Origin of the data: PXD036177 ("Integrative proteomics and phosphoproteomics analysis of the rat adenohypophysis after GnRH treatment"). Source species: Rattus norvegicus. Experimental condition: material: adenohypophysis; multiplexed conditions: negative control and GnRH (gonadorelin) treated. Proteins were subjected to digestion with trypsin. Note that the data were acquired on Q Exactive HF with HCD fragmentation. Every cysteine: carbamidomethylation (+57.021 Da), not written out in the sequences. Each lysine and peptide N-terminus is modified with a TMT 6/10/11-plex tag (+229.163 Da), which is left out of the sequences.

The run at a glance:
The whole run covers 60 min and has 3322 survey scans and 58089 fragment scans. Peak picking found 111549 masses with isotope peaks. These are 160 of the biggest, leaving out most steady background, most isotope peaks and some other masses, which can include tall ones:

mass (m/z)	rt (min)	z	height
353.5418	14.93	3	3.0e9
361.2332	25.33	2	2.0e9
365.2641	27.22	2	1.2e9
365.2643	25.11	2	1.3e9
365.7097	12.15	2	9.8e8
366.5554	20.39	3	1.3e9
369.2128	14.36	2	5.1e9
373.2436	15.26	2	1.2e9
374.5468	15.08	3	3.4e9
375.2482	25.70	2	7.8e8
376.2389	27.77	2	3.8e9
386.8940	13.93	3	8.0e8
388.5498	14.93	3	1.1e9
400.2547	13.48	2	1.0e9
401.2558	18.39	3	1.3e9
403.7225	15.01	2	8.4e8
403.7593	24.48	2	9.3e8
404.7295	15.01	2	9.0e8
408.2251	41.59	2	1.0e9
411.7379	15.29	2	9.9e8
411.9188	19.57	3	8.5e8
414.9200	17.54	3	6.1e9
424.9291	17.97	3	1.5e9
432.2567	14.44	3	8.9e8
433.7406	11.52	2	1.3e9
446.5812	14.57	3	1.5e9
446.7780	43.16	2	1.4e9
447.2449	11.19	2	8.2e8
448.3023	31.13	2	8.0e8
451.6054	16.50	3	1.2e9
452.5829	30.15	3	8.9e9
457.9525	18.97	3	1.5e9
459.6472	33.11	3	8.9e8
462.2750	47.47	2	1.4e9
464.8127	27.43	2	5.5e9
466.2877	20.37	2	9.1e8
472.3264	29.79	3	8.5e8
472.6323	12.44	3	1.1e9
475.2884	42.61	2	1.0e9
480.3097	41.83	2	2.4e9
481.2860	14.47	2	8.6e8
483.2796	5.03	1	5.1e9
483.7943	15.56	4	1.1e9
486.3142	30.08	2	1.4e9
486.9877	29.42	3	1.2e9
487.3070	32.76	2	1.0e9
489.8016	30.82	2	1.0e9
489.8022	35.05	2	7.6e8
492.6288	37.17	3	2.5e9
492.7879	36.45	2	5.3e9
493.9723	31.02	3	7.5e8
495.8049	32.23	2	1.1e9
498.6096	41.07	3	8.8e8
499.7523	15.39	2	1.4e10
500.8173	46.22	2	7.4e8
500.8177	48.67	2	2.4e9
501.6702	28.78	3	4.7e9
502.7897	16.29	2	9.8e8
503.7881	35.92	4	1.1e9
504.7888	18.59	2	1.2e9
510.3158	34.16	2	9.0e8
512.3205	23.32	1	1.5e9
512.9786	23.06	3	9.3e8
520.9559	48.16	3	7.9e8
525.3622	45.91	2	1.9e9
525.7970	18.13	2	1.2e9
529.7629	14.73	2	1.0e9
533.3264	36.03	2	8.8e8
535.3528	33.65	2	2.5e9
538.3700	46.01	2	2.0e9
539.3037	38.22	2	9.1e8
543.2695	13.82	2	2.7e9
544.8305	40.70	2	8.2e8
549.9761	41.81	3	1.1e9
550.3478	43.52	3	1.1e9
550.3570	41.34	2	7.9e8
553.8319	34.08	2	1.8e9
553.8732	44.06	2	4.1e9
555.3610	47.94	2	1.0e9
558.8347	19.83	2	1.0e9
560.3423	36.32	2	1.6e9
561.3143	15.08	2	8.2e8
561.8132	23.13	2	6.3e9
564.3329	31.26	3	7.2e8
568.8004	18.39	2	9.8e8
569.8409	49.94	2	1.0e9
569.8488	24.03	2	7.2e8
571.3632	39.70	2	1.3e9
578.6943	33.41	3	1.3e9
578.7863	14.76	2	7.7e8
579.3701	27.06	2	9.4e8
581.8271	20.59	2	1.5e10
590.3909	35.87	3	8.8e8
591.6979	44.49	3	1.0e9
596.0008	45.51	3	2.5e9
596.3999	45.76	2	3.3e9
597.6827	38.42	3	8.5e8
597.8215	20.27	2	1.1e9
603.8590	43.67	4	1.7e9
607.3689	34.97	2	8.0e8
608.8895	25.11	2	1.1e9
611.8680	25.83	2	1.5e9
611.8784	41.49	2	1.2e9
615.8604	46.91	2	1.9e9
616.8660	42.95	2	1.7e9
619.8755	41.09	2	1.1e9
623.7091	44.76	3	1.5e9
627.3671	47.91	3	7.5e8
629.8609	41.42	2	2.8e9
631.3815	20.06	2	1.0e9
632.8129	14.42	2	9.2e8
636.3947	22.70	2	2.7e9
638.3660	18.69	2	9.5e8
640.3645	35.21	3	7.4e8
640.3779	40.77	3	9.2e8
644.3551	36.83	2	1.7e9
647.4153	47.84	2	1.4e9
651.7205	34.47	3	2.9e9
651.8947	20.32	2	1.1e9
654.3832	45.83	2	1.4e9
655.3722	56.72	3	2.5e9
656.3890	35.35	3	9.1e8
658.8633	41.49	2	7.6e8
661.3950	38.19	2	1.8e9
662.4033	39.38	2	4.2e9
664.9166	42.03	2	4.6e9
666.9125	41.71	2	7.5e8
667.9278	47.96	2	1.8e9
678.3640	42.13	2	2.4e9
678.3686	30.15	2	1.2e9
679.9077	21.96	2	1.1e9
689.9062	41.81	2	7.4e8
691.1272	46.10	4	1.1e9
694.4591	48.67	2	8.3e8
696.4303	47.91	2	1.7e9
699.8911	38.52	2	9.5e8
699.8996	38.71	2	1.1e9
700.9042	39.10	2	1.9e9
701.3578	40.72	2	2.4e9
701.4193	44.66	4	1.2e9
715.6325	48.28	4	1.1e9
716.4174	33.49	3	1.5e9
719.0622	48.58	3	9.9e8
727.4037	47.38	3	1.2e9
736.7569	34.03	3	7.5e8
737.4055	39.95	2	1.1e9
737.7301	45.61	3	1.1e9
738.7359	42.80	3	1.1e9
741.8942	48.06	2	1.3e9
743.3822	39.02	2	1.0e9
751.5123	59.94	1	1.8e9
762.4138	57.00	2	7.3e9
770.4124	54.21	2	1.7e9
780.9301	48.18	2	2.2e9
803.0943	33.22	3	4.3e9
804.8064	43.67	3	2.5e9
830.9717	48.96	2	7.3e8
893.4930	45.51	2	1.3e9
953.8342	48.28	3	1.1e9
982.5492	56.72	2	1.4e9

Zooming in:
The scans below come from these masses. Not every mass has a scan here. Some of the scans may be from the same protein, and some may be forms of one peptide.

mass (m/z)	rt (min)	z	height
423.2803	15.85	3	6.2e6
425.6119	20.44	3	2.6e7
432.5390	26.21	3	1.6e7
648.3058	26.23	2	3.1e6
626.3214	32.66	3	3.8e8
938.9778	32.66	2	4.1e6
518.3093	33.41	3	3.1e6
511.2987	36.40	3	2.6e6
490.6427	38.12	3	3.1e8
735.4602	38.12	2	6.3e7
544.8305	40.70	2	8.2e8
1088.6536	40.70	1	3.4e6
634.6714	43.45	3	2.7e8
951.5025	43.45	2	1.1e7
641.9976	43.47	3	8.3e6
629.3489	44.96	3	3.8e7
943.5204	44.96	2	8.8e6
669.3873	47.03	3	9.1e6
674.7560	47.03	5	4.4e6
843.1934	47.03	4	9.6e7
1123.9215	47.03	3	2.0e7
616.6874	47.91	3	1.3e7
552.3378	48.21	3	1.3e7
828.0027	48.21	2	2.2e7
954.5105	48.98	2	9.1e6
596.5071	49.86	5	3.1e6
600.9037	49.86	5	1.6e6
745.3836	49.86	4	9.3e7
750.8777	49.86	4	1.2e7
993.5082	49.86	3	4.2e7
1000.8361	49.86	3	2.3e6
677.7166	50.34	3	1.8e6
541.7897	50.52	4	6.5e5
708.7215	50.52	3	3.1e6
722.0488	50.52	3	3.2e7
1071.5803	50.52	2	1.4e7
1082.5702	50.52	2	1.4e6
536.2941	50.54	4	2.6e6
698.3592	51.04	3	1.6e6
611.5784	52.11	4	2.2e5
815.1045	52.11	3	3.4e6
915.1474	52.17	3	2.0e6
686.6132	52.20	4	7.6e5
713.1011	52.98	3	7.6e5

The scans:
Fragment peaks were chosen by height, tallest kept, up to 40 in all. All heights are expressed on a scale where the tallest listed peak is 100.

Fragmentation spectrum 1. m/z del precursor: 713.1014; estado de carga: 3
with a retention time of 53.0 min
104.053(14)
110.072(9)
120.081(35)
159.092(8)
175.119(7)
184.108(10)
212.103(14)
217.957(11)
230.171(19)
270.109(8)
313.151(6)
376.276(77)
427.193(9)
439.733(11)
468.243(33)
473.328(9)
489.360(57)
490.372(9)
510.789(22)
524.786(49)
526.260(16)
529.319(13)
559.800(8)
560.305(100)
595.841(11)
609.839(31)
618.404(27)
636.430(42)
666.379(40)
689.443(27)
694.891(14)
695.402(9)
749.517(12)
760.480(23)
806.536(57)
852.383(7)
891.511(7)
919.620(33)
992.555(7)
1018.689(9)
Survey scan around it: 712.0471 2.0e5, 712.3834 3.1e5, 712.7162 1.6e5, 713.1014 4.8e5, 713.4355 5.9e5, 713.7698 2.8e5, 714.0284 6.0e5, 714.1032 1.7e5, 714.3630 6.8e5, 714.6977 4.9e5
Putative peptide: AVQ(+0.98)HPDGLAVLGIFLK
Certainty: 95%
Assigned peaks: 560.305 is b9++; 376.276 is y1; 806.536 is y5; 489.360 is y2; 524.786 is b8++; 636.430 is y3; 666.379 is b4; 120.081 is Imm-F; 468.243 is b7++; 919.620 is y6; 609.839 is b10++; 230.171 is whole tag; 694.891 is b12++; 529.319 is b3; 749.517 is y4; 439.733 is b6++; 110.072 is Imm-H; 1018.689 is y7; 270.109 is int. PDG

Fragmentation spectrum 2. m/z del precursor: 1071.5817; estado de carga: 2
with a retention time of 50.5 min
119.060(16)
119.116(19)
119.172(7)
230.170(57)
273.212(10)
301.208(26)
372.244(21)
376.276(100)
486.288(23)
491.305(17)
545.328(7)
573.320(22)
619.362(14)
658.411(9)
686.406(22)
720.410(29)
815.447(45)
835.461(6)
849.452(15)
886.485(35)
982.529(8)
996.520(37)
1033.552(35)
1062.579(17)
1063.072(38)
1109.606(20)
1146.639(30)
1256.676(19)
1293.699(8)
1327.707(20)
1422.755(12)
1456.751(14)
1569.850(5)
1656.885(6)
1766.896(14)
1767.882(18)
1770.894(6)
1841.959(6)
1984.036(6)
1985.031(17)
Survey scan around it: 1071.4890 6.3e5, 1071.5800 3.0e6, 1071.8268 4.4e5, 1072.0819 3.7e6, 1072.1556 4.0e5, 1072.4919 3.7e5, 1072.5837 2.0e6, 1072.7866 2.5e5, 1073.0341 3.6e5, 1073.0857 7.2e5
Putative peptide: AANSLEAFIFETQDK
Certainty: 99%
Assigned peaks: 376.276 is y1; 230.170 is whole tag; 815.447 is b6; 1063.072 is precursor-NH3++; 996.520 is y6; 886.485 is b7; 1033.552 is b8; 1146.639 is b9; 720.410 is y4; 301.208 is b1; 486.288 is b3; 573.320 is b4; 686.406 is b5; 372.244 is b2; 1327.707 is y9; 1109.606 is y7; 1256.676 is y8; 1062.579 is precursor-H2O++; 491.305 is y2; 849.452 is y5; 1456.751 is y10; 619.362 is y3; 1766.896 is b14; 1422.755 is b11; 273.212 is a1; 658.411 is a5; 1293.699 is b10; 545.328 is a4; 1656.885 is y12; 1841.959 is y14; 1569.850 is y11

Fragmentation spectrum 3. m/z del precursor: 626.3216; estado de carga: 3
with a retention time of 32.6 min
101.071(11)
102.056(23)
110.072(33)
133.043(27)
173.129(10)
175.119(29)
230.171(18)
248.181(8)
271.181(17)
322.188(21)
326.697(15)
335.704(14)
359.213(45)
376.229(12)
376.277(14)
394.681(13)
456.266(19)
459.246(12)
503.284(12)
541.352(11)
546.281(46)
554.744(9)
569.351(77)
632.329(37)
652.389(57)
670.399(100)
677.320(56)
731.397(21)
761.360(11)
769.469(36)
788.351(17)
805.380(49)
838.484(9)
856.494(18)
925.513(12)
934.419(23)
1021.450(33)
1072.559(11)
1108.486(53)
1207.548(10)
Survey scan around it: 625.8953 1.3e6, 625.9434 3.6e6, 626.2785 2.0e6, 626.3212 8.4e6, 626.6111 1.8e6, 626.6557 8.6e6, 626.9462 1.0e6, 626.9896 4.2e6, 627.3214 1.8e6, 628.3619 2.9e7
Putative peptide: EPITVSSEQMSHFR
Certainty: 99%
Assigned peaks: 670.399 is b4; 569.351 is b3; 652.389 is b4-H2O; 677.320 is y5; 1108.486 is y9; 805.380 is y6; 546.281 is y4; 359.213 is b1; 769.469 is b5; 1021.450 is y8; 110.072 is Imm-H; 175.119 is y1; 102.056 is Imm-E; 934.419 is y7; 322.188 is y2; 456.266 is b2; 856.494 is b6; 230.171 is whole tag; 788.351 is y6-NH3; 394.681 is y6-NH3++; 459.246 is y3; 925.513 is b7-H2O; 101.071 is Imm-Q; 541.352 is a3; 1207.548 is y10; 838.484 is b6-H2O; 554.744 is y9++

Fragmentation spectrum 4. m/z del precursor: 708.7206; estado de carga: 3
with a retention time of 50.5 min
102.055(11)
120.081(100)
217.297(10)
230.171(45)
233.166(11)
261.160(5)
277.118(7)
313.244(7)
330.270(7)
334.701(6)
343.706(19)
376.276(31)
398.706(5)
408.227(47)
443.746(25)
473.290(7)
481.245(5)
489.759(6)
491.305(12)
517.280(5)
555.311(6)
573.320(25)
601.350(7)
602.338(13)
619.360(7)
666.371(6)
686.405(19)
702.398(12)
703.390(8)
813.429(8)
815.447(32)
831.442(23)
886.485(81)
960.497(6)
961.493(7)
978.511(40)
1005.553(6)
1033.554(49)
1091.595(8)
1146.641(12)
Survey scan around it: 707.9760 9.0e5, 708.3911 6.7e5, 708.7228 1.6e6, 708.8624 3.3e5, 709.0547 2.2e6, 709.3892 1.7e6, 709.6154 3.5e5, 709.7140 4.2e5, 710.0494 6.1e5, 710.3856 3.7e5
Putative peptide: not identified

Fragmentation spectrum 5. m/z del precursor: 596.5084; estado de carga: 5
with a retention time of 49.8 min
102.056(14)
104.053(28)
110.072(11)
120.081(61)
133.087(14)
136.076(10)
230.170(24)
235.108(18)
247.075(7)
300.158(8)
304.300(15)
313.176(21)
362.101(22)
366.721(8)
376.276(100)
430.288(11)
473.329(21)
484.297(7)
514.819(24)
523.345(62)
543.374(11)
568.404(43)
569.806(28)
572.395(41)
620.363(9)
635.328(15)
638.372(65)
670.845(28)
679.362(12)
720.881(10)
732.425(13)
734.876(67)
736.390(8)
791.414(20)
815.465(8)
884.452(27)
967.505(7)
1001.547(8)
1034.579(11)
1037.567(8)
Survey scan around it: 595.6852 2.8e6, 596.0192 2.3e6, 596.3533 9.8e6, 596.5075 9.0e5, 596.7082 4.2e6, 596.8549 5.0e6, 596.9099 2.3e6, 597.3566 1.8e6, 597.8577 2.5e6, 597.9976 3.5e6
Putative peptide: TVLSANADHMAQIEGLMDDVDFK
Certainty: 99%
Assigned peaks: 376.276 is y1; 734.876 is b12++; 638.372 is y3; 523.345 is y2; 120.081 is Imm-F; 569.806 is b9++; 670.845 is b11++; 104.053 is Imm-M; 884.452 is b15++; 230.170 is whole tag; 362.101 is int. MDD; 791.414 is b13++; 635.328 is b10++; 102.056 is Imm-E; 543.374 is b3; 110.072 is Imm-H; 430.288 is b2; 620.363 is y3-H2O; 300.158 is int. IEG; 1001.547 is b8; 247.075 is int. MD; 967.505 is y6

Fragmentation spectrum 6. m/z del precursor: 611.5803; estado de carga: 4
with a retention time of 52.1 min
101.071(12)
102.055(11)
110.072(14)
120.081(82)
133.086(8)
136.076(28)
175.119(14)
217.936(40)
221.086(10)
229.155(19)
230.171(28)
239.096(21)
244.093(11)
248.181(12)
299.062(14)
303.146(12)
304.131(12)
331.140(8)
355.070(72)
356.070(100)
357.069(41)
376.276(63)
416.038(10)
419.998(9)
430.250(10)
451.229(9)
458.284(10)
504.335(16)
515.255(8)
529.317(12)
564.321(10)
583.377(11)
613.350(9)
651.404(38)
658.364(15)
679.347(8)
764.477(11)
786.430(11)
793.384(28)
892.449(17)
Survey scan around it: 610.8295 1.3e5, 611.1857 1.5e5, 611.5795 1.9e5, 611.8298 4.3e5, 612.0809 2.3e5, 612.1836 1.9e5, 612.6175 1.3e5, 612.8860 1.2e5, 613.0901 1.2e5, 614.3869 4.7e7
Putative peptide: VEAEQNEFIDQFIFQK
Certainty: 99%
Assigned peaks: 120.081 is Imm-F; 376.276 is y1; 651.404 is y3; 230.171 is whole tag; 504.335 is y2; 658.364 is b4; 529.317 is b3; 101.071 is Imm-Q; 786.430 is b5; 102.055 is Imm-E; 764.477 is y4; 458.284 is b2

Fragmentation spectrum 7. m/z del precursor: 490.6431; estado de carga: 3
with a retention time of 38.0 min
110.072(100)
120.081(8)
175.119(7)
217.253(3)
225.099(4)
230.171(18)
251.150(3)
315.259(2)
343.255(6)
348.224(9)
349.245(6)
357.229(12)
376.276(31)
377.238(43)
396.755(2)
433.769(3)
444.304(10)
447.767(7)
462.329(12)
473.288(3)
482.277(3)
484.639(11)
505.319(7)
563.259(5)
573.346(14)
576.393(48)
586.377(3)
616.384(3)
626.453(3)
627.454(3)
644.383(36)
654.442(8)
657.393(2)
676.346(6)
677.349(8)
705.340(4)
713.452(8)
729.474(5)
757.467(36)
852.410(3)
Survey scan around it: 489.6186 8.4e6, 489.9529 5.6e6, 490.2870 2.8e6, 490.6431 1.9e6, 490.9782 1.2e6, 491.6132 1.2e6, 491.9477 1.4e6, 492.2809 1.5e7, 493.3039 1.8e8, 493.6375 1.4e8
Putative peptide: ITEALHSIK
Certainty: 99%
Assigned peaks: 110.072 is Imm-H; 576.393 is y3; 757.467 is b5; 644.383 is b4; 376.276 is y1; 230.171 is whole tag; 573.346 is b3; 357.229 is y4++; 484.639 is precursor-H2O+++; 444.304 is b2; 348.224 is y4-H2O++; 713.452 is y4; 447.767 is b6++; 343.255 is b1; 729.474 is a5; 225.099 is int. HS; 482.277 is b7-H2O++; 251.150 is int. LH; 616.384 is a4; 315.259 is a1

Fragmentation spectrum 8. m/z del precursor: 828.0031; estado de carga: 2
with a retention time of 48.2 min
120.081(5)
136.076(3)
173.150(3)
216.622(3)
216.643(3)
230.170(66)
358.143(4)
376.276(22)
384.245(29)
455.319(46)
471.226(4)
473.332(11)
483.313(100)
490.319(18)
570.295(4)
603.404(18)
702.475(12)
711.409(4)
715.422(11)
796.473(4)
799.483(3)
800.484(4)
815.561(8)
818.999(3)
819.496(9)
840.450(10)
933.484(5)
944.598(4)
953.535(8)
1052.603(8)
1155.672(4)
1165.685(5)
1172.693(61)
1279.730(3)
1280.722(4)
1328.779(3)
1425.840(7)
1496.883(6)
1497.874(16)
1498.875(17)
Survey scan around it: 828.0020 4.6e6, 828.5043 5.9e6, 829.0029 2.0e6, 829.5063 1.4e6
Putative peptide: PGVPMEIVLNK
Certainty: 99%
Assigned peaks: 483.313 is b3; 230.170 is whole tag; 1172.693 is y8; 455.319 is a3; 384.245 is b2; 376.276 is y1; 603.404 is y3; 490.319 is y2; 702.475 is y4; 840.450 is b6; 819.496 is precursor-NH3++; 953.535 is b7; 1052.603 is b8; 815.561 is y5; 1165.685 is b9; 944.598 is y6; 358.143 is int. PME; 1155.672 is y8-NH3; 1280.722 is b10 isotope; 570.295 is int. PMEIV; 471.226 is int. PMEI; 711.409 is b5; 1279.730 is b10; 1328.779 is y10; 818.999 is precursor-H2O++

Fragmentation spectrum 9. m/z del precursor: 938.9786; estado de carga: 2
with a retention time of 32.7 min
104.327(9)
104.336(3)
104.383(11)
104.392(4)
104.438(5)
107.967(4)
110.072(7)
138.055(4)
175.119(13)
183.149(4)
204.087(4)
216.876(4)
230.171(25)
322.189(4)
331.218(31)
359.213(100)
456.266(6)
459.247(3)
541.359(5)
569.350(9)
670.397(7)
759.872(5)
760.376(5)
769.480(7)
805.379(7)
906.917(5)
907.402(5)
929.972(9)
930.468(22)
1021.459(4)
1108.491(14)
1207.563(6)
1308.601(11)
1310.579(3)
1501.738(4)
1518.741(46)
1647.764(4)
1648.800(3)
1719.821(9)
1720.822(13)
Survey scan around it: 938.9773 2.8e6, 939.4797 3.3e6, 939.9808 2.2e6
The same neutral mass as scan 3, at another charge and at about the same time. The peaks in common include that scan's b4, y1, y2, y3, y6, y8, y9 and y10.
Putative peptide: EPITVSSEQMSHFR
Certainty: 99%
Assigned peaks: 359.213 is b1; 1518.741 is y13; 331.218 is a1; 230.171 is whole tag; 930.468 is precursor-NH3++; 1108.491 is y9; 175.119 is y1; 1308.601 is y11; 929.972 is precursor-H2O++; 569.350 is b3; 670.397 is b4; 110.072 is Imm-H; 805.379 is y6; 1207.563 is y10; 456.266 is b2; 760.376 is y13++ isotope; 759.872 is y13++; 541.359 is a3; 1021.459 is y8; 322.189 is y2; 459.247 is y3

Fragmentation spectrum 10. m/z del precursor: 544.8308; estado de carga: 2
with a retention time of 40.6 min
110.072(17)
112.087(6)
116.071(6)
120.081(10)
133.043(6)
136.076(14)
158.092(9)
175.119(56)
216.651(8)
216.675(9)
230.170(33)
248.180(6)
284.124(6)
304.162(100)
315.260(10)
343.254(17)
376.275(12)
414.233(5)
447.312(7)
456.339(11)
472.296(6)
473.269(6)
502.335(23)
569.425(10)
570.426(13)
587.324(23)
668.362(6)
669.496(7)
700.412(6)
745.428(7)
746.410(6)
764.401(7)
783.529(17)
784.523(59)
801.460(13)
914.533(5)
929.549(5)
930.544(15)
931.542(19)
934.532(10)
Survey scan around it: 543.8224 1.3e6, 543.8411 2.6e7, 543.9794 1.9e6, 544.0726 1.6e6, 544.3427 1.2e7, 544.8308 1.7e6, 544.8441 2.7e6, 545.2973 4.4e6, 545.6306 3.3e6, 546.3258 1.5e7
Putative peptide: LEDLTLR
Certainty: 99%
Assigned peaks: 175.119 is y1; 230.170 is whole tag; 502.335 is y4; 587.324 is b3; 343.254 is b1; 801.460 is b5; 315.260 is a1; 158.092 is y1-NH3; 112.087 is Imm-R-NH3; 472.296 is b2; 700.412 is b4; 746.410 is y6; 914.533 is b6

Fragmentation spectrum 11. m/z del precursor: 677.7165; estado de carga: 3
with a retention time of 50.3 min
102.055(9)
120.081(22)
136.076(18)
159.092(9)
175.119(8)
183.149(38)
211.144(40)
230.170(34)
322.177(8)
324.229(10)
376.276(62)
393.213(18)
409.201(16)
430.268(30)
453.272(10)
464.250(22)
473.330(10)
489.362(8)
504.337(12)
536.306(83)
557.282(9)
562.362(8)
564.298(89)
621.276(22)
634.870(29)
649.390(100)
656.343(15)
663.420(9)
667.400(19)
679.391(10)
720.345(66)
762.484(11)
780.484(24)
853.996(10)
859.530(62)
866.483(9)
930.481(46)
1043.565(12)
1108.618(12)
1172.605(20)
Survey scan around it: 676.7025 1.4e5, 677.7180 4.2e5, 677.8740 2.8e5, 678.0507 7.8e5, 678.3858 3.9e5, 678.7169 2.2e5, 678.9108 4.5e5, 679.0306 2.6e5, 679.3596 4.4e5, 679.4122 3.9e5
Putative peptide: M(+15.99)EDVPLLEPLICK
Certainty: 99%
Assigned peaks: 649.390 is y3; 536.306 is y2; 720.345 is b4; 859.530 is y5; 376.276 is y1; 930.481 is b6; 211.144 is int. PL; 183.149 is int. PL-CO; 230.170 is whole tag; 430.268 is y5++; 621.276 is b3; 1172.605 is b8; 656.343 is b4-CH4SO; 1043.565 is b7; 324.229 is int. PLL; 453.272 is int. PLLE; 866.483 is b6-CH4SO; 102.055 is Imm-E

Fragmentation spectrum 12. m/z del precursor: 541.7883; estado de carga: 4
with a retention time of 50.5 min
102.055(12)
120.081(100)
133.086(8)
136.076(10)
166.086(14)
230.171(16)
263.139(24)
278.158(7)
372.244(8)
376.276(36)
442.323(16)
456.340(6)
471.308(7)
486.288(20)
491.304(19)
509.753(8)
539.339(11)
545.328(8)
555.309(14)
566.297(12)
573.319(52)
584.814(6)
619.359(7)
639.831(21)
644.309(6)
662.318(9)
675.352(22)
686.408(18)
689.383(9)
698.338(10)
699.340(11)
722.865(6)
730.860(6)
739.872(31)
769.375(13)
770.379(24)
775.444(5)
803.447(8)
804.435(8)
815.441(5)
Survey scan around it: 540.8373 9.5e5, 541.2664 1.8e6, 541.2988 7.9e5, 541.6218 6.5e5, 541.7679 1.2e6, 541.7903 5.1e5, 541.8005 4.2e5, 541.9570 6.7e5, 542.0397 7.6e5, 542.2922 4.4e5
Relative to scan 2, this peptide measures about 21.98 Da heavier. The peaks in common include that scan's b2, b3, b4, b5, b6, y1, y2 and y3.
Putative peptide: AANSLEAFIFETQDK, carrying a sodium ion in place of a proton (+21.982 Da) at an undetermined site
Certainty: 90%
Assigned peaks: 120.081 is Imm-F; 573.319 is b4; 376.276 is y1; 739.872 is y10++; 675.352 is y9++; 639.831 is y8++; 486.288 is b3; 491.304 is y2; 686.408 is b5; 230.171 is whole tag; 555.309 is b4-H2O; 566.297 is y7++; 102.055 is Imm-E; 509.753 is y6++; 372.244 is b2; 545.328 is a4; 619.359 is y3; 730.860 is y10-H2O++; 815.441 is b6

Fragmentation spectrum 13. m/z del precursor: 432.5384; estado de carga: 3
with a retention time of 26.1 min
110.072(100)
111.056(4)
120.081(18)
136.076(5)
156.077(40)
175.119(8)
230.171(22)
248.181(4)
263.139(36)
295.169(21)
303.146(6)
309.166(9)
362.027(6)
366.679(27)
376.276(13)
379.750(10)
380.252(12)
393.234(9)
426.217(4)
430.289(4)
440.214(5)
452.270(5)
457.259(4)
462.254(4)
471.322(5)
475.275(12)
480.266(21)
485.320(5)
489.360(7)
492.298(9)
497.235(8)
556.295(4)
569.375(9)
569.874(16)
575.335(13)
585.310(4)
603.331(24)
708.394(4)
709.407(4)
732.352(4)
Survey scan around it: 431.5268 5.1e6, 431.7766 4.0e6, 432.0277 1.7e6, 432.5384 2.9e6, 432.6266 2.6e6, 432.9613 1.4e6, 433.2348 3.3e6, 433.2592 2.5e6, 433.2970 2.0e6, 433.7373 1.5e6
Putative peptide: YSHDFNFH
Certainty: 99%
Assigned peaks: 110.072 is Imm-H; 156.077 is y1; 366.679 is b4++; 230.171 is whole tag; 480.266 is b2; 120.081 is Imm-F; 309.166 is b3++; 393.234 is b1; 497.235 is b6++; 303.146 is y2; 452.270 is a2; 440.214 is b5++; 136.076 is Imm-Y; 462.254 is b2-H2O; 732.352 is b4

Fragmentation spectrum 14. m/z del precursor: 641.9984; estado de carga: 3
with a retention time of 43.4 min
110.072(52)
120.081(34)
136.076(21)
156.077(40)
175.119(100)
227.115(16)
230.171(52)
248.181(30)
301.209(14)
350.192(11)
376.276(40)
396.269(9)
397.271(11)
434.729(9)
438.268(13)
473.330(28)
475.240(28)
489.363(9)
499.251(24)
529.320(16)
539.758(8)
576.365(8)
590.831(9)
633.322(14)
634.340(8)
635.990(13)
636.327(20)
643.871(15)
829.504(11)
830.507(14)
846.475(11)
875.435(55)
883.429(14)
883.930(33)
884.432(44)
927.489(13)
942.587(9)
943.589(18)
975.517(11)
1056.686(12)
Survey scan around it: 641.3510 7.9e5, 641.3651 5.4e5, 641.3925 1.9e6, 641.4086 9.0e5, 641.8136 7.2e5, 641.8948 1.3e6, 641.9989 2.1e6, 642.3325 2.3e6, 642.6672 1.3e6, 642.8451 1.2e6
Putative peptide: AHFNLDESGVLSLDR, carrying a sodium ion in place of a proton (+21.982 Da) at an undetermined site
Certainty: 40%
Not ruled out: something else [60%]
Assigned peaks: 175.119 is y1; 875.435 is b14++; 230.171 is whole tag; 110.072 is Imm-H; 120.081 is Imm-F; 499.251 is y9++; 636.327 is precursor-NH3+++; 301.209 is b1; 635.990 is precursor-H2O+++; 927.489 is b6; 438.268 is b2; 846.475 is y8; 350.192 is b4++; 539.758 is b7++

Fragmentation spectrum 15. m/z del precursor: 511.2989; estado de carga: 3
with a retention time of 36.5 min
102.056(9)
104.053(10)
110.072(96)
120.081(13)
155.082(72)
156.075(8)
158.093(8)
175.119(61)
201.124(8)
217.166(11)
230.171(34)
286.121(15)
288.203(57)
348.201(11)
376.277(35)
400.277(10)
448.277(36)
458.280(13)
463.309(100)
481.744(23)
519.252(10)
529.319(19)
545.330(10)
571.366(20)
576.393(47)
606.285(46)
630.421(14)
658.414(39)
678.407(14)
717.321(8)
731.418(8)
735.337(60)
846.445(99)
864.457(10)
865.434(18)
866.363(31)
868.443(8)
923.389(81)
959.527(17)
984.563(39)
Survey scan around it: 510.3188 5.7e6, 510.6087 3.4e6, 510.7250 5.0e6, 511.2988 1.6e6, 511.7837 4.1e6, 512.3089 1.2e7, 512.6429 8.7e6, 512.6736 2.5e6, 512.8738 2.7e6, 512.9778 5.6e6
Putative peptide: DLLPGEPVLHGR
Certainty: 90%
Assigned peaks: 846.445 is y8-H2O; 110.072 is Imm-H; 175.119 is y1; 230.171 is whole tag; 571.366 is b3; 678.407 is y6; 458.280 is b2; 864.457 is y8; 102.056 is Imm-E; 158.093 is y1-NH3

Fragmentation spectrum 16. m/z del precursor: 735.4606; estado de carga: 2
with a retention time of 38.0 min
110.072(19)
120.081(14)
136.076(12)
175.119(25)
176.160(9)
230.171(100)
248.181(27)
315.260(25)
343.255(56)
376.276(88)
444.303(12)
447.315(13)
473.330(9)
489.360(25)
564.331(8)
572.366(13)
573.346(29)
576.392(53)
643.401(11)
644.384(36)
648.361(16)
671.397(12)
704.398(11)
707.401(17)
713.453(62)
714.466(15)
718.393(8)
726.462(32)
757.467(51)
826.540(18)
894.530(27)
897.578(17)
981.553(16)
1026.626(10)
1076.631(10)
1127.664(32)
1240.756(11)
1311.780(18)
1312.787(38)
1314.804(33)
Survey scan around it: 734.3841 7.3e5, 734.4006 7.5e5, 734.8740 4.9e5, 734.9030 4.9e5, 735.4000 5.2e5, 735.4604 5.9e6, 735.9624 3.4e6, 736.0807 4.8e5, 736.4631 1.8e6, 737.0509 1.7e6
The same neutral mass as scan 7, at another charge and at about the same time. Recurring here: that scan's b1, b2, b3, b4, b5, y1, y3 and y4.
Putative peptide: ITEALHSIK
Certainty: 99%
Assigned peaks: 230.171 is whole tag; 376.276 is y1; 713.453 is y4; 343.255 is b1; 576.392 is y3; 757.467 is b5; 644.384 is b4; 1127.664 is y8; 726.462 is precursor-H2O++; 573.346 is b3; 894.530 is b6; 315.260 is a1; 489.360 is y2; 110.072 is Imm-H; 826.540 is y5; 897.578 is y6; 981.553 is b7; 444.303 is b2; 1026.626 is y7; 1076.631 is b8-H2O; 564.331 is y8++

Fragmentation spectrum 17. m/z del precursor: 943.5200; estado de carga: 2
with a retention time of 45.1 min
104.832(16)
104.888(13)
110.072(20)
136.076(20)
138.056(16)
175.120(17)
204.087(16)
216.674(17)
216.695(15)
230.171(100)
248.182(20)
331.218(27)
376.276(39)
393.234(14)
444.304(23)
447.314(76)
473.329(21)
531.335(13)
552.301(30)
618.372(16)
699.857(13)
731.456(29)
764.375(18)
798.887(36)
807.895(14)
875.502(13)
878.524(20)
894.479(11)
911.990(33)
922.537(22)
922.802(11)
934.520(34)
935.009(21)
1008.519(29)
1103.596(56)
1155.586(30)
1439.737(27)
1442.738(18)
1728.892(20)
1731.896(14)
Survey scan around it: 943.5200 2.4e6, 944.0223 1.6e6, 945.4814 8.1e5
Putative peptide: TISSLFGGGTSSDAK
Certainty: 99%
Assigned peaks: 230.171 is whole tag; 447.314 is y2; 376.276 is y1; 934.520 is precursor-H2O++; 1155.586 is y10; 1008.519 is y9; 731.456 is b5; 331.218 is b1; 1439.737 is b13; 444.304 is b2; 935.009 is precursor-NH3++; 878.524 is b6; 1442.738 is y13; 618.372 is b4; 531.335 is b3; 894.479 is y7

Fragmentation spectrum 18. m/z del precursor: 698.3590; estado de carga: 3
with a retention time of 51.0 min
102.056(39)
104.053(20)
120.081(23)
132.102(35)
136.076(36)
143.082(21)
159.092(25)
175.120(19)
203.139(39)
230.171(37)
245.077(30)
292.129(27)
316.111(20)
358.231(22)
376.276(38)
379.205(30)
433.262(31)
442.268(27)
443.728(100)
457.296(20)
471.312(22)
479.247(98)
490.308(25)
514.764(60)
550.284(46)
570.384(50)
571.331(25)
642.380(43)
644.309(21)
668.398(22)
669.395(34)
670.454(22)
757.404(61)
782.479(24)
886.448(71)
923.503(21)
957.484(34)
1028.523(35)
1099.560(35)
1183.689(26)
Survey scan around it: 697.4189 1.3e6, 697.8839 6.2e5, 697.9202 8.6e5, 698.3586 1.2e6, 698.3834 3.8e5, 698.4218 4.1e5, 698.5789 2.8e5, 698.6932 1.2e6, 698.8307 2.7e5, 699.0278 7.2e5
Putative peptide: NINADEAAAMGAVYQAAAL
Certainty: 99%
Assigned peaks: 886.448 is b6; 757.404 is b5; 642.380 is b4; 102.056 is Imm-E; 203.139 is y2; 230.171 is whole tag; 136.076 is Imm-Y; 1028.523 is b8; 1099.560 is b9; 132.102 is y1; 957.484 is b7; 104.053 is Imm-M; 457.296 is b2

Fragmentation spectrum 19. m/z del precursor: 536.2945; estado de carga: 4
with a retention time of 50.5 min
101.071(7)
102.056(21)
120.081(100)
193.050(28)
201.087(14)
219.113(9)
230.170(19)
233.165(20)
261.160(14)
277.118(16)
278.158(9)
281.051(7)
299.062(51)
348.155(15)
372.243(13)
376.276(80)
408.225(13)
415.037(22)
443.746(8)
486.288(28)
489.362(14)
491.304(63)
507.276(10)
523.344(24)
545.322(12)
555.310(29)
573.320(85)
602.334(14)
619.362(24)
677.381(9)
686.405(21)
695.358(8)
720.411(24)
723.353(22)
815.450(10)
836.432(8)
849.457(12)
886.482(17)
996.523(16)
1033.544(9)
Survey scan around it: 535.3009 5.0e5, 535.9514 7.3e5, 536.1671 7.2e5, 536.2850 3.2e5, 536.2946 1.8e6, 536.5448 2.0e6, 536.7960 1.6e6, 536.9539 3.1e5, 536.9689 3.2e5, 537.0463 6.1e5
Same neutral mass as scan 2, at another charge and at about the same time. Recurring here: scan 2's b7, b8, y1, y2, y3, y4, y5 and y6.
Putative peptide: AANSLEAFIFETQDK
Certainty: 99%
Assigned peaks: 120.081 is Imm-F; 573.320 is b4; 376.276 is y1; 491.304 is y2; 555.310 is y7++; 486.288 is b3; 619.362 is y3; 720.411 is y4; 686.405 is b5; 102.056 is Imm-E; 233.165 is int. FI-CO; 230.170 is whole tag; 886.482 is b7; 277.118 is int. FE; 996.523 is y6; 348.155 is int. EAF; 261.160 is int. FI; 201.087 is int. EA; 602.334 is y3-NH3; 372.243 is b2; 545.322 is a4; 849.457 is y5; 815.450 is b6; 219.113 is int. AF; 1033.544 is b8; 101.071 is Imm-Q

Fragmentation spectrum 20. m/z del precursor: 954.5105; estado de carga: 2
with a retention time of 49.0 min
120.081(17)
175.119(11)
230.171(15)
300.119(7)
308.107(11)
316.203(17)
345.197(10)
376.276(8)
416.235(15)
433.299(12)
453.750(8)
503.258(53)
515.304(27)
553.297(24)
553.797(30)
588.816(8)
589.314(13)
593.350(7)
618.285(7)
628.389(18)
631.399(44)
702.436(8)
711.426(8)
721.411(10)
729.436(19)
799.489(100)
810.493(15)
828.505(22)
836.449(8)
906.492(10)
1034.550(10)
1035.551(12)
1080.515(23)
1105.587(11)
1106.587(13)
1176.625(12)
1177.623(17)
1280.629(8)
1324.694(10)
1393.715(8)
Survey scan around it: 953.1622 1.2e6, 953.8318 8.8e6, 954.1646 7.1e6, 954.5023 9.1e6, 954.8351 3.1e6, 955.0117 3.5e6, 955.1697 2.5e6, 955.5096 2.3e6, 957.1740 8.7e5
Putative peptide: DAVITVPAFFN(+0.98)QAER
Certainty: 98%
Assigned peaks: 503.258 is y4; 515.304 is b3; 1080.515 is y9; 828.505 is b6; 729.436 is b5; 628.389 is b4; 120.081 is Imm-F; 416.235 is b2; 230.171 is whole tag; 810.493 is b6-H2O; 175.119 is y1; 345.197 is b1; 1393.715 is y12; 711.426 is b5-H2O; 1280.629 is y11; 618.285 is y5

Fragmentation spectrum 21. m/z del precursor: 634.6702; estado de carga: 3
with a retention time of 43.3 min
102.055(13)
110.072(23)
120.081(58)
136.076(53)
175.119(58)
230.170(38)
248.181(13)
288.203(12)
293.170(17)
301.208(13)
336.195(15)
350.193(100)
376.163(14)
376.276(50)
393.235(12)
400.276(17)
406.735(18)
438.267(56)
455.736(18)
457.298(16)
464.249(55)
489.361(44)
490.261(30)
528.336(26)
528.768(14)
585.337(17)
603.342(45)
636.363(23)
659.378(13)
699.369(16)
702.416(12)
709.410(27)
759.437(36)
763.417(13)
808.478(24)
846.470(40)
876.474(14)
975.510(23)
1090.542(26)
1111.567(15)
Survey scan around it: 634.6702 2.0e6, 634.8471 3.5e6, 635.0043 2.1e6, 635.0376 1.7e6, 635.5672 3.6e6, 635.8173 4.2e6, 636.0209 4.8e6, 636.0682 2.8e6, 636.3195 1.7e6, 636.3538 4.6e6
Putative peptide: AHFNLDESGVLSLDR
Certainty: 99%
Assigned peaks: 350.193 is b4++; 175.119 is y1; 120.081 is Imm-F; 438.267 is b2; 464.249 is b6++; 603.342 is y5; 846.470 is y8; 230.170 is whole tag; 759.437 is y7; 490.261 is y4; 1090.542 is y10; 975.510 is y9; 110.072 is Imm-H; 406.735 is b5++; 455.736 is b6-NH3++; 293.170 is b3++; 585.337 is b3; 528.768 is b7++; 102.055 is Imm-E; 301.208 is b1; 702.416 is y6

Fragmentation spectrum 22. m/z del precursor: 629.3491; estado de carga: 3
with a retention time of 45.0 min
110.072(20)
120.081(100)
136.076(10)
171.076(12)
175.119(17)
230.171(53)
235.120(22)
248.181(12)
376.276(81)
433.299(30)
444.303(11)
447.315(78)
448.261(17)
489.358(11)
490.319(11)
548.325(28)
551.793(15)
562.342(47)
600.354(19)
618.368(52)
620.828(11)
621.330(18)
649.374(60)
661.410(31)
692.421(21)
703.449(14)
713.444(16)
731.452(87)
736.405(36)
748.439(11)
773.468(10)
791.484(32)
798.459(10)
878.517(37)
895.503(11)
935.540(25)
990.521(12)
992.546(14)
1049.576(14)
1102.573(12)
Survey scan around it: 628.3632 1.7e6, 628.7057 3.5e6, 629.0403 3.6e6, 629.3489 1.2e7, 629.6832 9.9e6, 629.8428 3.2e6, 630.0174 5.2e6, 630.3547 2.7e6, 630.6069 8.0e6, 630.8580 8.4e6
The same neutral mass as scan 17, at another charge and at about the same time. Recurring here: scan 17's b2, b4, b5, b6, y1 and y2.
Putative peptide: TISSLFGGGTSSDAK
Certainty: 99%
Assigned peaks: 120.081 is Imm-F; 731.452 is b5; 376.276 is y1; 447.315 is y2; 649.374 is y4; 230.171 is whole tag; 618.368 is b4; 562.342 is y3; 878.517 is b6; 736.405 is y5; 935.540 is b7; 600.354 is b4-H2O; 713.444 is b5-H2O; 1049.576 is b9; 444.303 is b2

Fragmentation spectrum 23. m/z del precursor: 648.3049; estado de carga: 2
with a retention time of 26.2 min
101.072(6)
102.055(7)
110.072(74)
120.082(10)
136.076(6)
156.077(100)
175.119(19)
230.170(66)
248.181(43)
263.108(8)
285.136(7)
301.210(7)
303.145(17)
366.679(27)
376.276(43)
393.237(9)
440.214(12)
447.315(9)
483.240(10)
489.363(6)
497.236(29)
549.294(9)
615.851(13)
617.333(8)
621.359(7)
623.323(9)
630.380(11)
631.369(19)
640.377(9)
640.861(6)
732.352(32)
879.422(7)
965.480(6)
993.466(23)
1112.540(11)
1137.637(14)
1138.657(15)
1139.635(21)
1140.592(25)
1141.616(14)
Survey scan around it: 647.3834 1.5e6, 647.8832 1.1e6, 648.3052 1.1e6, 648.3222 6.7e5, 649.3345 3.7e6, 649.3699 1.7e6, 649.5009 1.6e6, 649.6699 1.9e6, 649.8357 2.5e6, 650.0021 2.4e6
Same neutral mass as scan 13, in a different charge state and at about the same time. Recurring here: that scan's b1, b4, b4++, b5++, b6++, y1 and y2.
Putative peptide: YSHDFNFH
Certainty: 99%
Assigned peaks: 156.077 is y1; 110.072 is Imm-H; 230.170 is whole tag; 732.352 is b4; 497.236 is b6++; 366.679 is b4++; 993.466 is b6; 303.145 is y2; 440.214 is b5++; 120.082 is Imm-F; 393.237 is b1; 285.136 is y2-H2O; 879.422 is b5; 136.076 is Imm-Y

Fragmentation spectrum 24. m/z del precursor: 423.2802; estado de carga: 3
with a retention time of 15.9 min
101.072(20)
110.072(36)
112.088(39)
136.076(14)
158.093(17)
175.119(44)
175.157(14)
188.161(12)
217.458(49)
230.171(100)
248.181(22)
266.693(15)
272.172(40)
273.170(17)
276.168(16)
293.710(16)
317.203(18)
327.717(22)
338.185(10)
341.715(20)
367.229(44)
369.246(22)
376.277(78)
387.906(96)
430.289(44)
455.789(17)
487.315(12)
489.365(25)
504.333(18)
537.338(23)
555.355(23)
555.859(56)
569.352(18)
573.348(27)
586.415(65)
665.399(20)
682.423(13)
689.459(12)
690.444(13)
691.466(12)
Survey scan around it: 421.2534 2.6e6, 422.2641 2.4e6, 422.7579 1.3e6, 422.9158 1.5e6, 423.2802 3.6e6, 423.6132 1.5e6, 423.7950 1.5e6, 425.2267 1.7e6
Putative peptide: RPAQPLK
Certainty: 90%
Assigned peaks: 230.171 is whole tag; 376.277 is y1; 586.415 is y3; 112.088 is Imm-R-NH3; 489.365 is y2; 537.338 is b3-NH3; 341.715 is b4++; 101.072 is Imm-Q; 665.399 is b4-NH3; 293.710 is y3++; 682.423 is b4

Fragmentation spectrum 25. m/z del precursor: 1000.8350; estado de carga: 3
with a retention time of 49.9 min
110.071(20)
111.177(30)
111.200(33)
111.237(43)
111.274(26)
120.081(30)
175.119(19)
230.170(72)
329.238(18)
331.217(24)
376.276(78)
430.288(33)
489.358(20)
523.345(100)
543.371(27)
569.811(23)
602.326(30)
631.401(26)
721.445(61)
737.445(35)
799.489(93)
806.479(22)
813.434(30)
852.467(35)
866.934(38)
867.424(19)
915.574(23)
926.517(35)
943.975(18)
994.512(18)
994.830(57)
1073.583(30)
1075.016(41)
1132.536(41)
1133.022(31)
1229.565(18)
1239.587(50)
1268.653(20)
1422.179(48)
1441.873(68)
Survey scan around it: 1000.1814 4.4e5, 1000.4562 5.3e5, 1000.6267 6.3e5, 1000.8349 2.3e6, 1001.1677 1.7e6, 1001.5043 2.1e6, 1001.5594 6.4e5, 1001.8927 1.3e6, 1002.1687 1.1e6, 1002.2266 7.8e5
Putative peptide: TVLSANADHMAQIEGLMDDVDFK plus a sodium ion in place of a proton (+21.982 Da), site not determined
Certainty: 40%
Not ruled out: something else [60%]
Assigned peaks: 523.345 is y2; 376.276 is y1; 230.170 is whole tag; 994.830 is precursor-H2O+++; 1239.587 is b21++; 1132.536 is b19++; 1075.016 is b18++; 866.934 is b14++; 737.445 is y4; 852.467 is y5; 430.288 is b2; 120.081 is Imm-F; 543.371 is b3; 331.217 is b1; 569.811 is b9++; 1268.653 is y9; 110.071 is Imm-H; 1229.565 is y20++

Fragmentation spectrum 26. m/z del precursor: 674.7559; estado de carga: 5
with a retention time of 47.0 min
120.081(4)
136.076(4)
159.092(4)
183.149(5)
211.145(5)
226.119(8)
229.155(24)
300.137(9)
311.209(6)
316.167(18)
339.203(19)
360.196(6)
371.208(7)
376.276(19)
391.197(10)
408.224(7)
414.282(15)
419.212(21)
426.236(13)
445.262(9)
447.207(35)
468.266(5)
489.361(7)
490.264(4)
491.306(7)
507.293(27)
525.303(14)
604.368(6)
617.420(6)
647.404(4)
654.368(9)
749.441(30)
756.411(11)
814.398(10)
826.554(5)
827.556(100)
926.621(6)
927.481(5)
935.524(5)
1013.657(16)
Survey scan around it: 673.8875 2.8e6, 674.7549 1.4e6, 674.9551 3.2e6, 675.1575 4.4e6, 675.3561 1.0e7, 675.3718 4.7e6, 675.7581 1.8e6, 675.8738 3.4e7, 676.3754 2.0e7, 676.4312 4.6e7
Putative peptide: QSPVDIDTGTAQHDPSLQPLLICYDK
Certainty: 90%
Assigned peaks: 376.276 is y1; 756.411 is b5; 814.398 is y4; 445.262 is b2; 654.368 is y3; 491.306 is y2; 927.481 is y5; 136.076 is Imm-Y

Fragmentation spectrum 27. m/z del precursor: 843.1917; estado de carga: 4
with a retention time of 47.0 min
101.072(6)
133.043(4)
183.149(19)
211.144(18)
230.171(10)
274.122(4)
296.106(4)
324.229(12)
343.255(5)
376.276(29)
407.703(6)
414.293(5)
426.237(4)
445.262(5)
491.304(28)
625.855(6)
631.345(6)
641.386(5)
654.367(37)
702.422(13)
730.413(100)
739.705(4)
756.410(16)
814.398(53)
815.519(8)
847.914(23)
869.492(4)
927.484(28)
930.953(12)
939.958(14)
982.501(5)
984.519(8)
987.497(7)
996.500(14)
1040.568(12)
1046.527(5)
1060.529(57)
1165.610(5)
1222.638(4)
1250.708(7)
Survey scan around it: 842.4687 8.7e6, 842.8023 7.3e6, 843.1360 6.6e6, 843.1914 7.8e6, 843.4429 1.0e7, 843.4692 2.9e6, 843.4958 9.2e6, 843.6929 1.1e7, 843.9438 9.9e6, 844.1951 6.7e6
Same neutral mass as scan 26, at another charge and at about the same time. Shared peaks include scan 26's b2, b5, y1, y2, y3, y4 and y5.
Putative peptide: QSPVDIDTGTAQHDPSLQPLLICYDK
Certainty: 99%
Assigned peaks: 1060.529 is b18++; 814.398 is y4; 654.367 is y3; 376.276 is y1; 927.484 is y5; 491.304 is y2; 847.914 is b14++; 183.149 is int. PL-CO; 211.144 is int. PL; 756.410 is b5; 939.958 is b16++; 996.500 is b17++; 930.953 is b16-H2O++; 324.229 is int. PLL; 1040.568 is y6; 230.171 is whole tag; 984.519 is b7; 987.497 is b17-H2O++; 1250.708 is y8; 407.703 is y4++; 101.072 is Imm-Q; 625.855 is y8++; 445.262 is b2; 641.386 is b4; 133.043 is Imm-C(cam); 426.237 is int. PSLQ; 869.492 is b6; 274.122 is int. IC

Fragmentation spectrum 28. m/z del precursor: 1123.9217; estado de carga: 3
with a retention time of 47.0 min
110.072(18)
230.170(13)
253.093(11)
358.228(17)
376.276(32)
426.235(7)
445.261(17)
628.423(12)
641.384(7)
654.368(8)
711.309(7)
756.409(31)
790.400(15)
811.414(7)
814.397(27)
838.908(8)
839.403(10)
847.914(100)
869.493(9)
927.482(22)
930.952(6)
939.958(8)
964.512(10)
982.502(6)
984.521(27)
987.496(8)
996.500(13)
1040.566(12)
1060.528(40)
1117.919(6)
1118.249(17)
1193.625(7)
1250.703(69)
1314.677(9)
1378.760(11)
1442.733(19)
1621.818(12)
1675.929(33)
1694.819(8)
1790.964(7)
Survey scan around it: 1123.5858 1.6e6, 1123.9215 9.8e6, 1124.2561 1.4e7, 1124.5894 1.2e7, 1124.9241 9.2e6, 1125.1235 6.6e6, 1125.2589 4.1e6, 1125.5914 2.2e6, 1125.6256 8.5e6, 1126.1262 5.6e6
Same neutral mass as scan 26, at another charge and at about the same time. Shared peaks include that scan's b2, b5, y1, y3, y4 and y5.
Putative peptide: QSPVDIDTGTAQHDPSLQPLLICYDK
Certainty: 99%
Assigned peaks: 847.914 is b14++; 1250.703 is y8; 1060.528 is b18++; 1675.929 is y12; 376.276 is y1; 756.409 is b5; 814.397 is y4; 984.521 is b7; 927.482 is y5; 1442.733 is b12; 110.072 is Imm-H; 445.261 is b2; 1118.249 is precursor-NH3+++; 358.228 is b1; 790.400 is b13++; 996.500 is b17++; 230.170 is whole tag; 1040.566 is y6; 1378.760 is y9; 253.093 is int. HD; 839.403 is b14-NH3++; 964.512 is y14++; 1314.677 is b11; 869.493 is b6; 838.908 is b14-H2O++; 939.958 is b16++; 987.496 is b17-H2O++; 654.368 is y3; 1694.819 is b14; 1790.964 is y13; 426.235 is int. PSLQ; 1193.625 is y19++; 641.384 is b4; 1117.919 is precursor-H2O+++; 930.952 is b16-H2O++

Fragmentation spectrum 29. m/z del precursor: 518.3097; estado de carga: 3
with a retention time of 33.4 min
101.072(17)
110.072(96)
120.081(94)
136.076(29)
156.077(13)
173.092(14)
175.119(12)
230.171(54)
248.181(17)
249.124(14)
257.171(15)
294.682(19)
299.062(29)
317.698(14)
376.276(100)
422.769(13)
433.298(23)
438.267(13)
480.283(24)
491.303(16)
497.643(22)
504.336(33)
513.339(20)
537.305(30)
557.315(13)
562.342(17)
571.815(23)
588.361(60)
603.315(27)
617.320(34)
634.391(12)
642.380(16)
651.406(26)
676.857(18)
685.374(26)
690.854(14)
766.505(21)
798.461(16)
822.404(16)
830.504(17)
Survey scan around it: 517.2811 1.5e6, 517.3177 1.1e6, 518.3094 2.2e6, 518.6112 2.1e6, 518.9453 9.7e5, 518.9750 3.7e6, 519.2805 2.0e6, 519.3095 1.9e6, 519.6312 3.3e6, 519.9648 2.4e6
Putative peptide: TPEQLLEHK
Certainty: 99%
Assigned peaks: 376.276 is y1; 110.072 is Imm-H; 230.171 is whole tag; 685.374 is b4; 513.339 is y2; 101.072 is Imm-Q; 642.380 is y3; 798.461 is b5; 257.171 is y2++; 557.315 is b3

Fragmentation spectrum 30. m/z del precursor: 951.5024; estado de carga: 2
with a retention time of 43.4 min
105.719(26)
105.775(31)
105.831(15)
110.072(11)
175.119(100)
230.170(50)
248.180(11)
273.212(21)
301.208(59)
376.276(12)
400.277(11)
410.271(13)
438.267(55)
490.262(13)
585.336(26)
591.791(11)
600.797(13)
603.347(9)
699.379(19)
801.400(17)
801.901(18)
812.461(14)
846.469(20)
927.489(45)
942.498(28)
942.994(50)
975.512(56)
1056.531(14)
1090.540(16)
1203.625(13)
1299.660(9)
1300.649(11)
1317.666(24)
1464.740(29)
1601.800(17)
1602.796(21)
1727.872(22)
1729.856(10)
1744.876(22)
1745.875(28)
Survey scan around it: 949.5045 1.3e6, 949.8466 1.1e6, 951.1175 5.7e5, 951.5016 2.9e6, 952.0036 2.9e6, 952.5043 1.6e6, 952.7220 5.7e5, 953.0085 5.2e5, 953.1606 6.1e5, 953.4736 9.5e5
The same neutral mass as scan 21, at another charge and at about the same time. Recurring here: that scan's b2, b3, y1, y4, y5, y8, y9 and y10.
Putative peptide: AHFNLDESGVLSLDR
Certainty: 99%
Assigned peaks: 175.119 is y1; 301.208 is b1; 975.512 is y9; 438.267 is b2; 230.170 is whole tag; 942.994 is precursor-NH3++; 927.489 is b6; 1464.740 is y13; 942.498 is precursor-H2O++; 585.336 is b3; 1317.666 is y12; 1727.872 is b14; 273.212 is a1; 1602.796 is y14 isotope; 846.469 is y8; 699.379 is b4; 801.901 is y14++ isotope; 1601.800 is y14; 801.400 is y14++; 1090.540 is y10; 812.461 is b5; 1056.531 is b7; 1203.625 is y11; 410.271 is a2; 600.797 is b9++; 490.262 is y4; 110.072 is Imm-H; 591.791 is b9-H2O++; 1300.649 is y12-NH3; 603.347 is y5; 1299.660 is b10

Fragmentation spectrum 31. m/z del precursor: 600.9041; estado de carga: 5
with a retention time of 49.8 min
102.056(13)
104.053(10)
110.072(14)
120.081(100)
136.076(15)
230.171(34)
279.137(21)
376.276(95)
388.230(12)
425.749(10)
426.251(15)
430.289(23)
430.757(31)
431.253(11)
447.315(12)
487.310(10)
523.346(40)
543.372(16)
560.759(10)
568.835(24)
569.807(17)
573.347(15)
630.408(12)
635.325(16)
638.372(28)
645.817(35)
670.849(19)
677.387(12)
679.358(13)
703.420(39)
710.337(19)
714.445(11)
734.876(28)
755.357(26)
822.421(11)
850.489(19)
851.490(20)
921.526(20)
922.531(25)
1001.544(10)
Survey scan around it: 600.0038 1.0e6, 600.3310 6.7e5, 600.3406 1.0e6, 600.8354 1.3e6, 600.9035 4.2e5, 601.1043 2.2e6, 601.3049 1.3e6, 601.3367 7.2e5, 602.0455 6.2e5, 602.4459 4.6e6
Relative to scan 5, this peptide measures about 21.98 Da heavier. Shared peaks include that scan's b8, b9++, b10++, b11++, b12++, y1, y2 and y3.
Putative peptide: TVLSANADHMAQIEGLMDDVDFK, carrying a sodium ion in place of a proton (+21.982 Da) at an undetermined site
Certainty: 90%
Assigned peaks: 120.081 is Imm-F; 376.276 is y1; 523.346 is y2; 645.817 is y9++; 230.171 is whole tag; 734.876 is b12++; 638.372 is y3; 430.289 is b2; 710.337 is y10++; 670.849 is b11++; 569.807 is b9++; 635.325 is b10++; 543.372 is b3; 110.072 is Imm-H; 102.056 is Imm-E; 630.408 is b4; 560.759 is y7++; 1001.544 is b8; 104.053 is Imm-M

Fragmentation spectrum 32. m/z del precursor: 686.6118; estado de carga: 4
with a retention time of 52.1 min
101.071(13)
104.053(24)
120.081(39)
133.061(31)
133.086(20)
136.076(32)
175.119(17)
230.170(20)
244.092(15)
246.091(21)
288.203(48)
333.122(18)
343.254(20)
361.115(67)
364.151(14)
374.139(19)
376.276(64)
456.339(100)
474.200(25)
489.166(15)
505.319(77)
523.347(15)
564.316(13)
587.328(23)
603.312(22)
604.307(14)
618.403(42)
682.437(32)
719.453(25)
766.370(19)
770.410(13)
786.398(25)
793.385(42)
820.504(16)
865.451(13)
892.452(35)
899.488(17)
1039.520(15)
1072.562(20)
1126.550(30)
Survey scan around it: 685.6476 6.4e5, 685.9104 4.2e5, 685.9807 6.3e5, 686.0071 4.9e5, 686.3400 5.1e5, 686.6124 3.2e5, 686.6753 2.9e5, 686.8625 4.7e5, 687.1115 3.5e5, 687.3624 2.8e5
Putative peptide: LIPEM(+15.99)DQIFTDVEM(+15.99)TTLEK
Certainty: 99%
Assigned peaks: 456.339 is b2; 505.319 is y2; 376.276 is y1; 618.403 is y3; 120.081 is Imm-F; 682.437 is b4; 719.453 is y4; 104.053 is Imm-M; 343.254 is b1; 230.170 is whole tag; 1072.562 is b7; 374.139 is int. PEM(+15.99); 820.504 is y5; 244.092 is int. DQ; 489.166 is int. PEM(+15.99)D; 364.151 is int. FTD; 101.071 is Imm-Q

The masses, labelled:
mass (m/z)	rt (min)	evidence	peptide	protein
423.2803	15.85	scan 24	RPAQPLK	Ca2
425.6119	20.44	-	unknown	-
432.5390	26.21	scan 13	YSHDFNFH	Hyou1
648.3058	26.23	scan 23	YSHDFNFH	Hyou1
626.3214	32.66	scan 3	EPITVSSEQMSHFR	Ca2
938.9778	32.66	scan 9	EPITVSSEQMSHFR	Ca2
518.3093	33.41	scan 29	TPEQLLEHK	Zfp827
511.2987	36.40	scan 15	DLLPGEPVLHGR	Zfp827
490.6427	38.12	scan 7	ITEALHSIK	Ca2
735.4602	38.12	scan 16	ITEALHSIK	Ca2
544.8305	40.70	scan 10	LEDLTLR	Hyou1
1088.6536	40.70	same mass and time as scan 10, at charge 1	LEDLTLR	Hyou1
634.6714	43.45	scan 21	AHFNLDESGVLSLDR	Hyou1
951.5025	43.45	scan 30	AHFNLDESGVLSLDR	Hyou1
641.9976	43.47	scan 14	AHFNLDESGVLSLDR with a sodium ion in place of a proton (+21.982 Da) (unlocalised) (only a guess)	Hyou1, if the peptide is right
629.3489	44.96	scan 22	TISSLFGGGTSSDAK	Hyou1
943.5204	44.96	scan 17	TISSLFGGGTSSDAK	Hyou1
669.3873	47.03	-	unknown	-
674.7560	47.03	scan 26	QSPVDIDTGTAQHDPSLQPLLICYDK	Ca2
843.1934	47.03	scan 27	QSPVDIDTGTAQHDPSLQPLLICYDK	Ca2
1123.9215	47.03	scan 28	QSPVDIDTGTAQHDPSLQPLLICYDK	Ca2
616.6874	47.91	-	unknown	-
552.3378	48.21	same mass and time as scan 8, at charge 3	PGVPMEIVLNK	Hyou1
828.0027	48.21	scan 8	PGVPMEIVLNK	Hyou1
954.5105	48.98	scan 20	DAVITVPAFFN(+0.98)QAER	Hyou1
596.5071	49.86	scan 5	TVLSANADHMAQIEGLMDDVDFK	Hyou1
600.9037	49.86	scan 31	TVLSANADHMAQIEGLMDDVDFK with a sodium ion in place of a proton (+21.982 Da) (unlocalised)	Hyou1
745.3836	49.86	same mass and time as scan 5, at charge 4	TVLSANADHMAQIEGLMDDVDFK	Hyou1
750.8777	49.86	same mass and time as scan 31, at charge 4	TVLSANADHMAQIEGLMDDVDFK and a sodium ion in place of a proton (+21.982 Da), position not fixed by the fragments	Hyou1
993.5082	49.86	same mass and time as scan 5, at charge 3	TVLSANADHMAQIEGLMDDVDFK	Hyou1
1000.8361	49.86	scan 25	TVLSANADHMAQIEGLMDDVDFK with a sodium ion in place of a proton (+21.982 Da) (unlocalised) (only a guess)	Hyou1, if the peptide is right
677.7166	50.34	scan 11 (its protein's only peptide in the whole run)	M(+15.99)EDVPLLEPLICK	Wdr20 (rests on one peptide)
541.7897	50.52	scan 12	AANSLEAFIFETQDK with a sodium ion in place of a proton (+21.982 Da); the site is not settled	Hyou1
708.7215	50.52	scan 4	unknown	-
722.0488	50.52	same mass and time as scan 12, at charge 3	AANSLEAFIFETQDK plus a sodium ion in place of a proton (+21.982 Da), site not determined	Hyou1
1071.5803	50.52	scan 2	AANSLEAFIFETQDK	Hyou1
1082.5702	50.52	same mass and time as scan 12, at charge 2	AANSLEAFIFETQDK, carrying a sodium ion in place of a proton (+21.982 Da) at an undetermined site	Hyou1
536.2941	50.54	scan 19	AANSLEAFIFETQDK	Hyou1
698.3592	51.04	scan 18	NINADEAAAMGAVYQAAAL	Hyou1
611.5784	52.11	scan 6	VEAEQNEFIDQFIFQK	Ift20
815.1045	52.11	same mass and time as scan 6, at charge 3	VEAEQNEFIDQFIFQK	Ift20
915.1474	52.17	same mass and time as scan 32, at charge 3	LIPEM(+15.99)DQIFTDVEM(+15.99)TTLEK	Hyou1
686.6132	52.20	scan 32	LIPEM(+15.99)DQIFTDVEM(+15.99)TTLEK	Hyou1
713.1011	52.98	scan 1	AVQ(+0.98)HPDGLAVLGIFLK	Ca2

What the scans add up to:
- Scans 1, 3, 7, 9, 16, 24, 26, 27 and 28: 5 peptides of Carbonic anhydrase 2 (Ca2, P27139). These scans cover residues 28-53, 133-148, 159-167, 213-226 and 245-251 of its 260 residues.
- Scans 2, 5, 8, 10, 12, 13, 17, 18, 19, 20, 21, 22, 23, 30, 31 and 32: 10 peptides of Hypoxia up-regulated protein 1 (Hyou1, Q63617). These scans cover residues 52-62, 171-185, 318-340, 408-426, 487-494, 541-555, 580-594, 723-729, 739-753 and 841-859 of its 999 residues. Scans 14 and 25 may belong here too.
- Scans 15 and 29: 2 peptides of Zinc finger protein 827 (Zfp827, A0A8I6AI01). These scans cover residues 775-786 and 1054-1062 of its 1345 residues.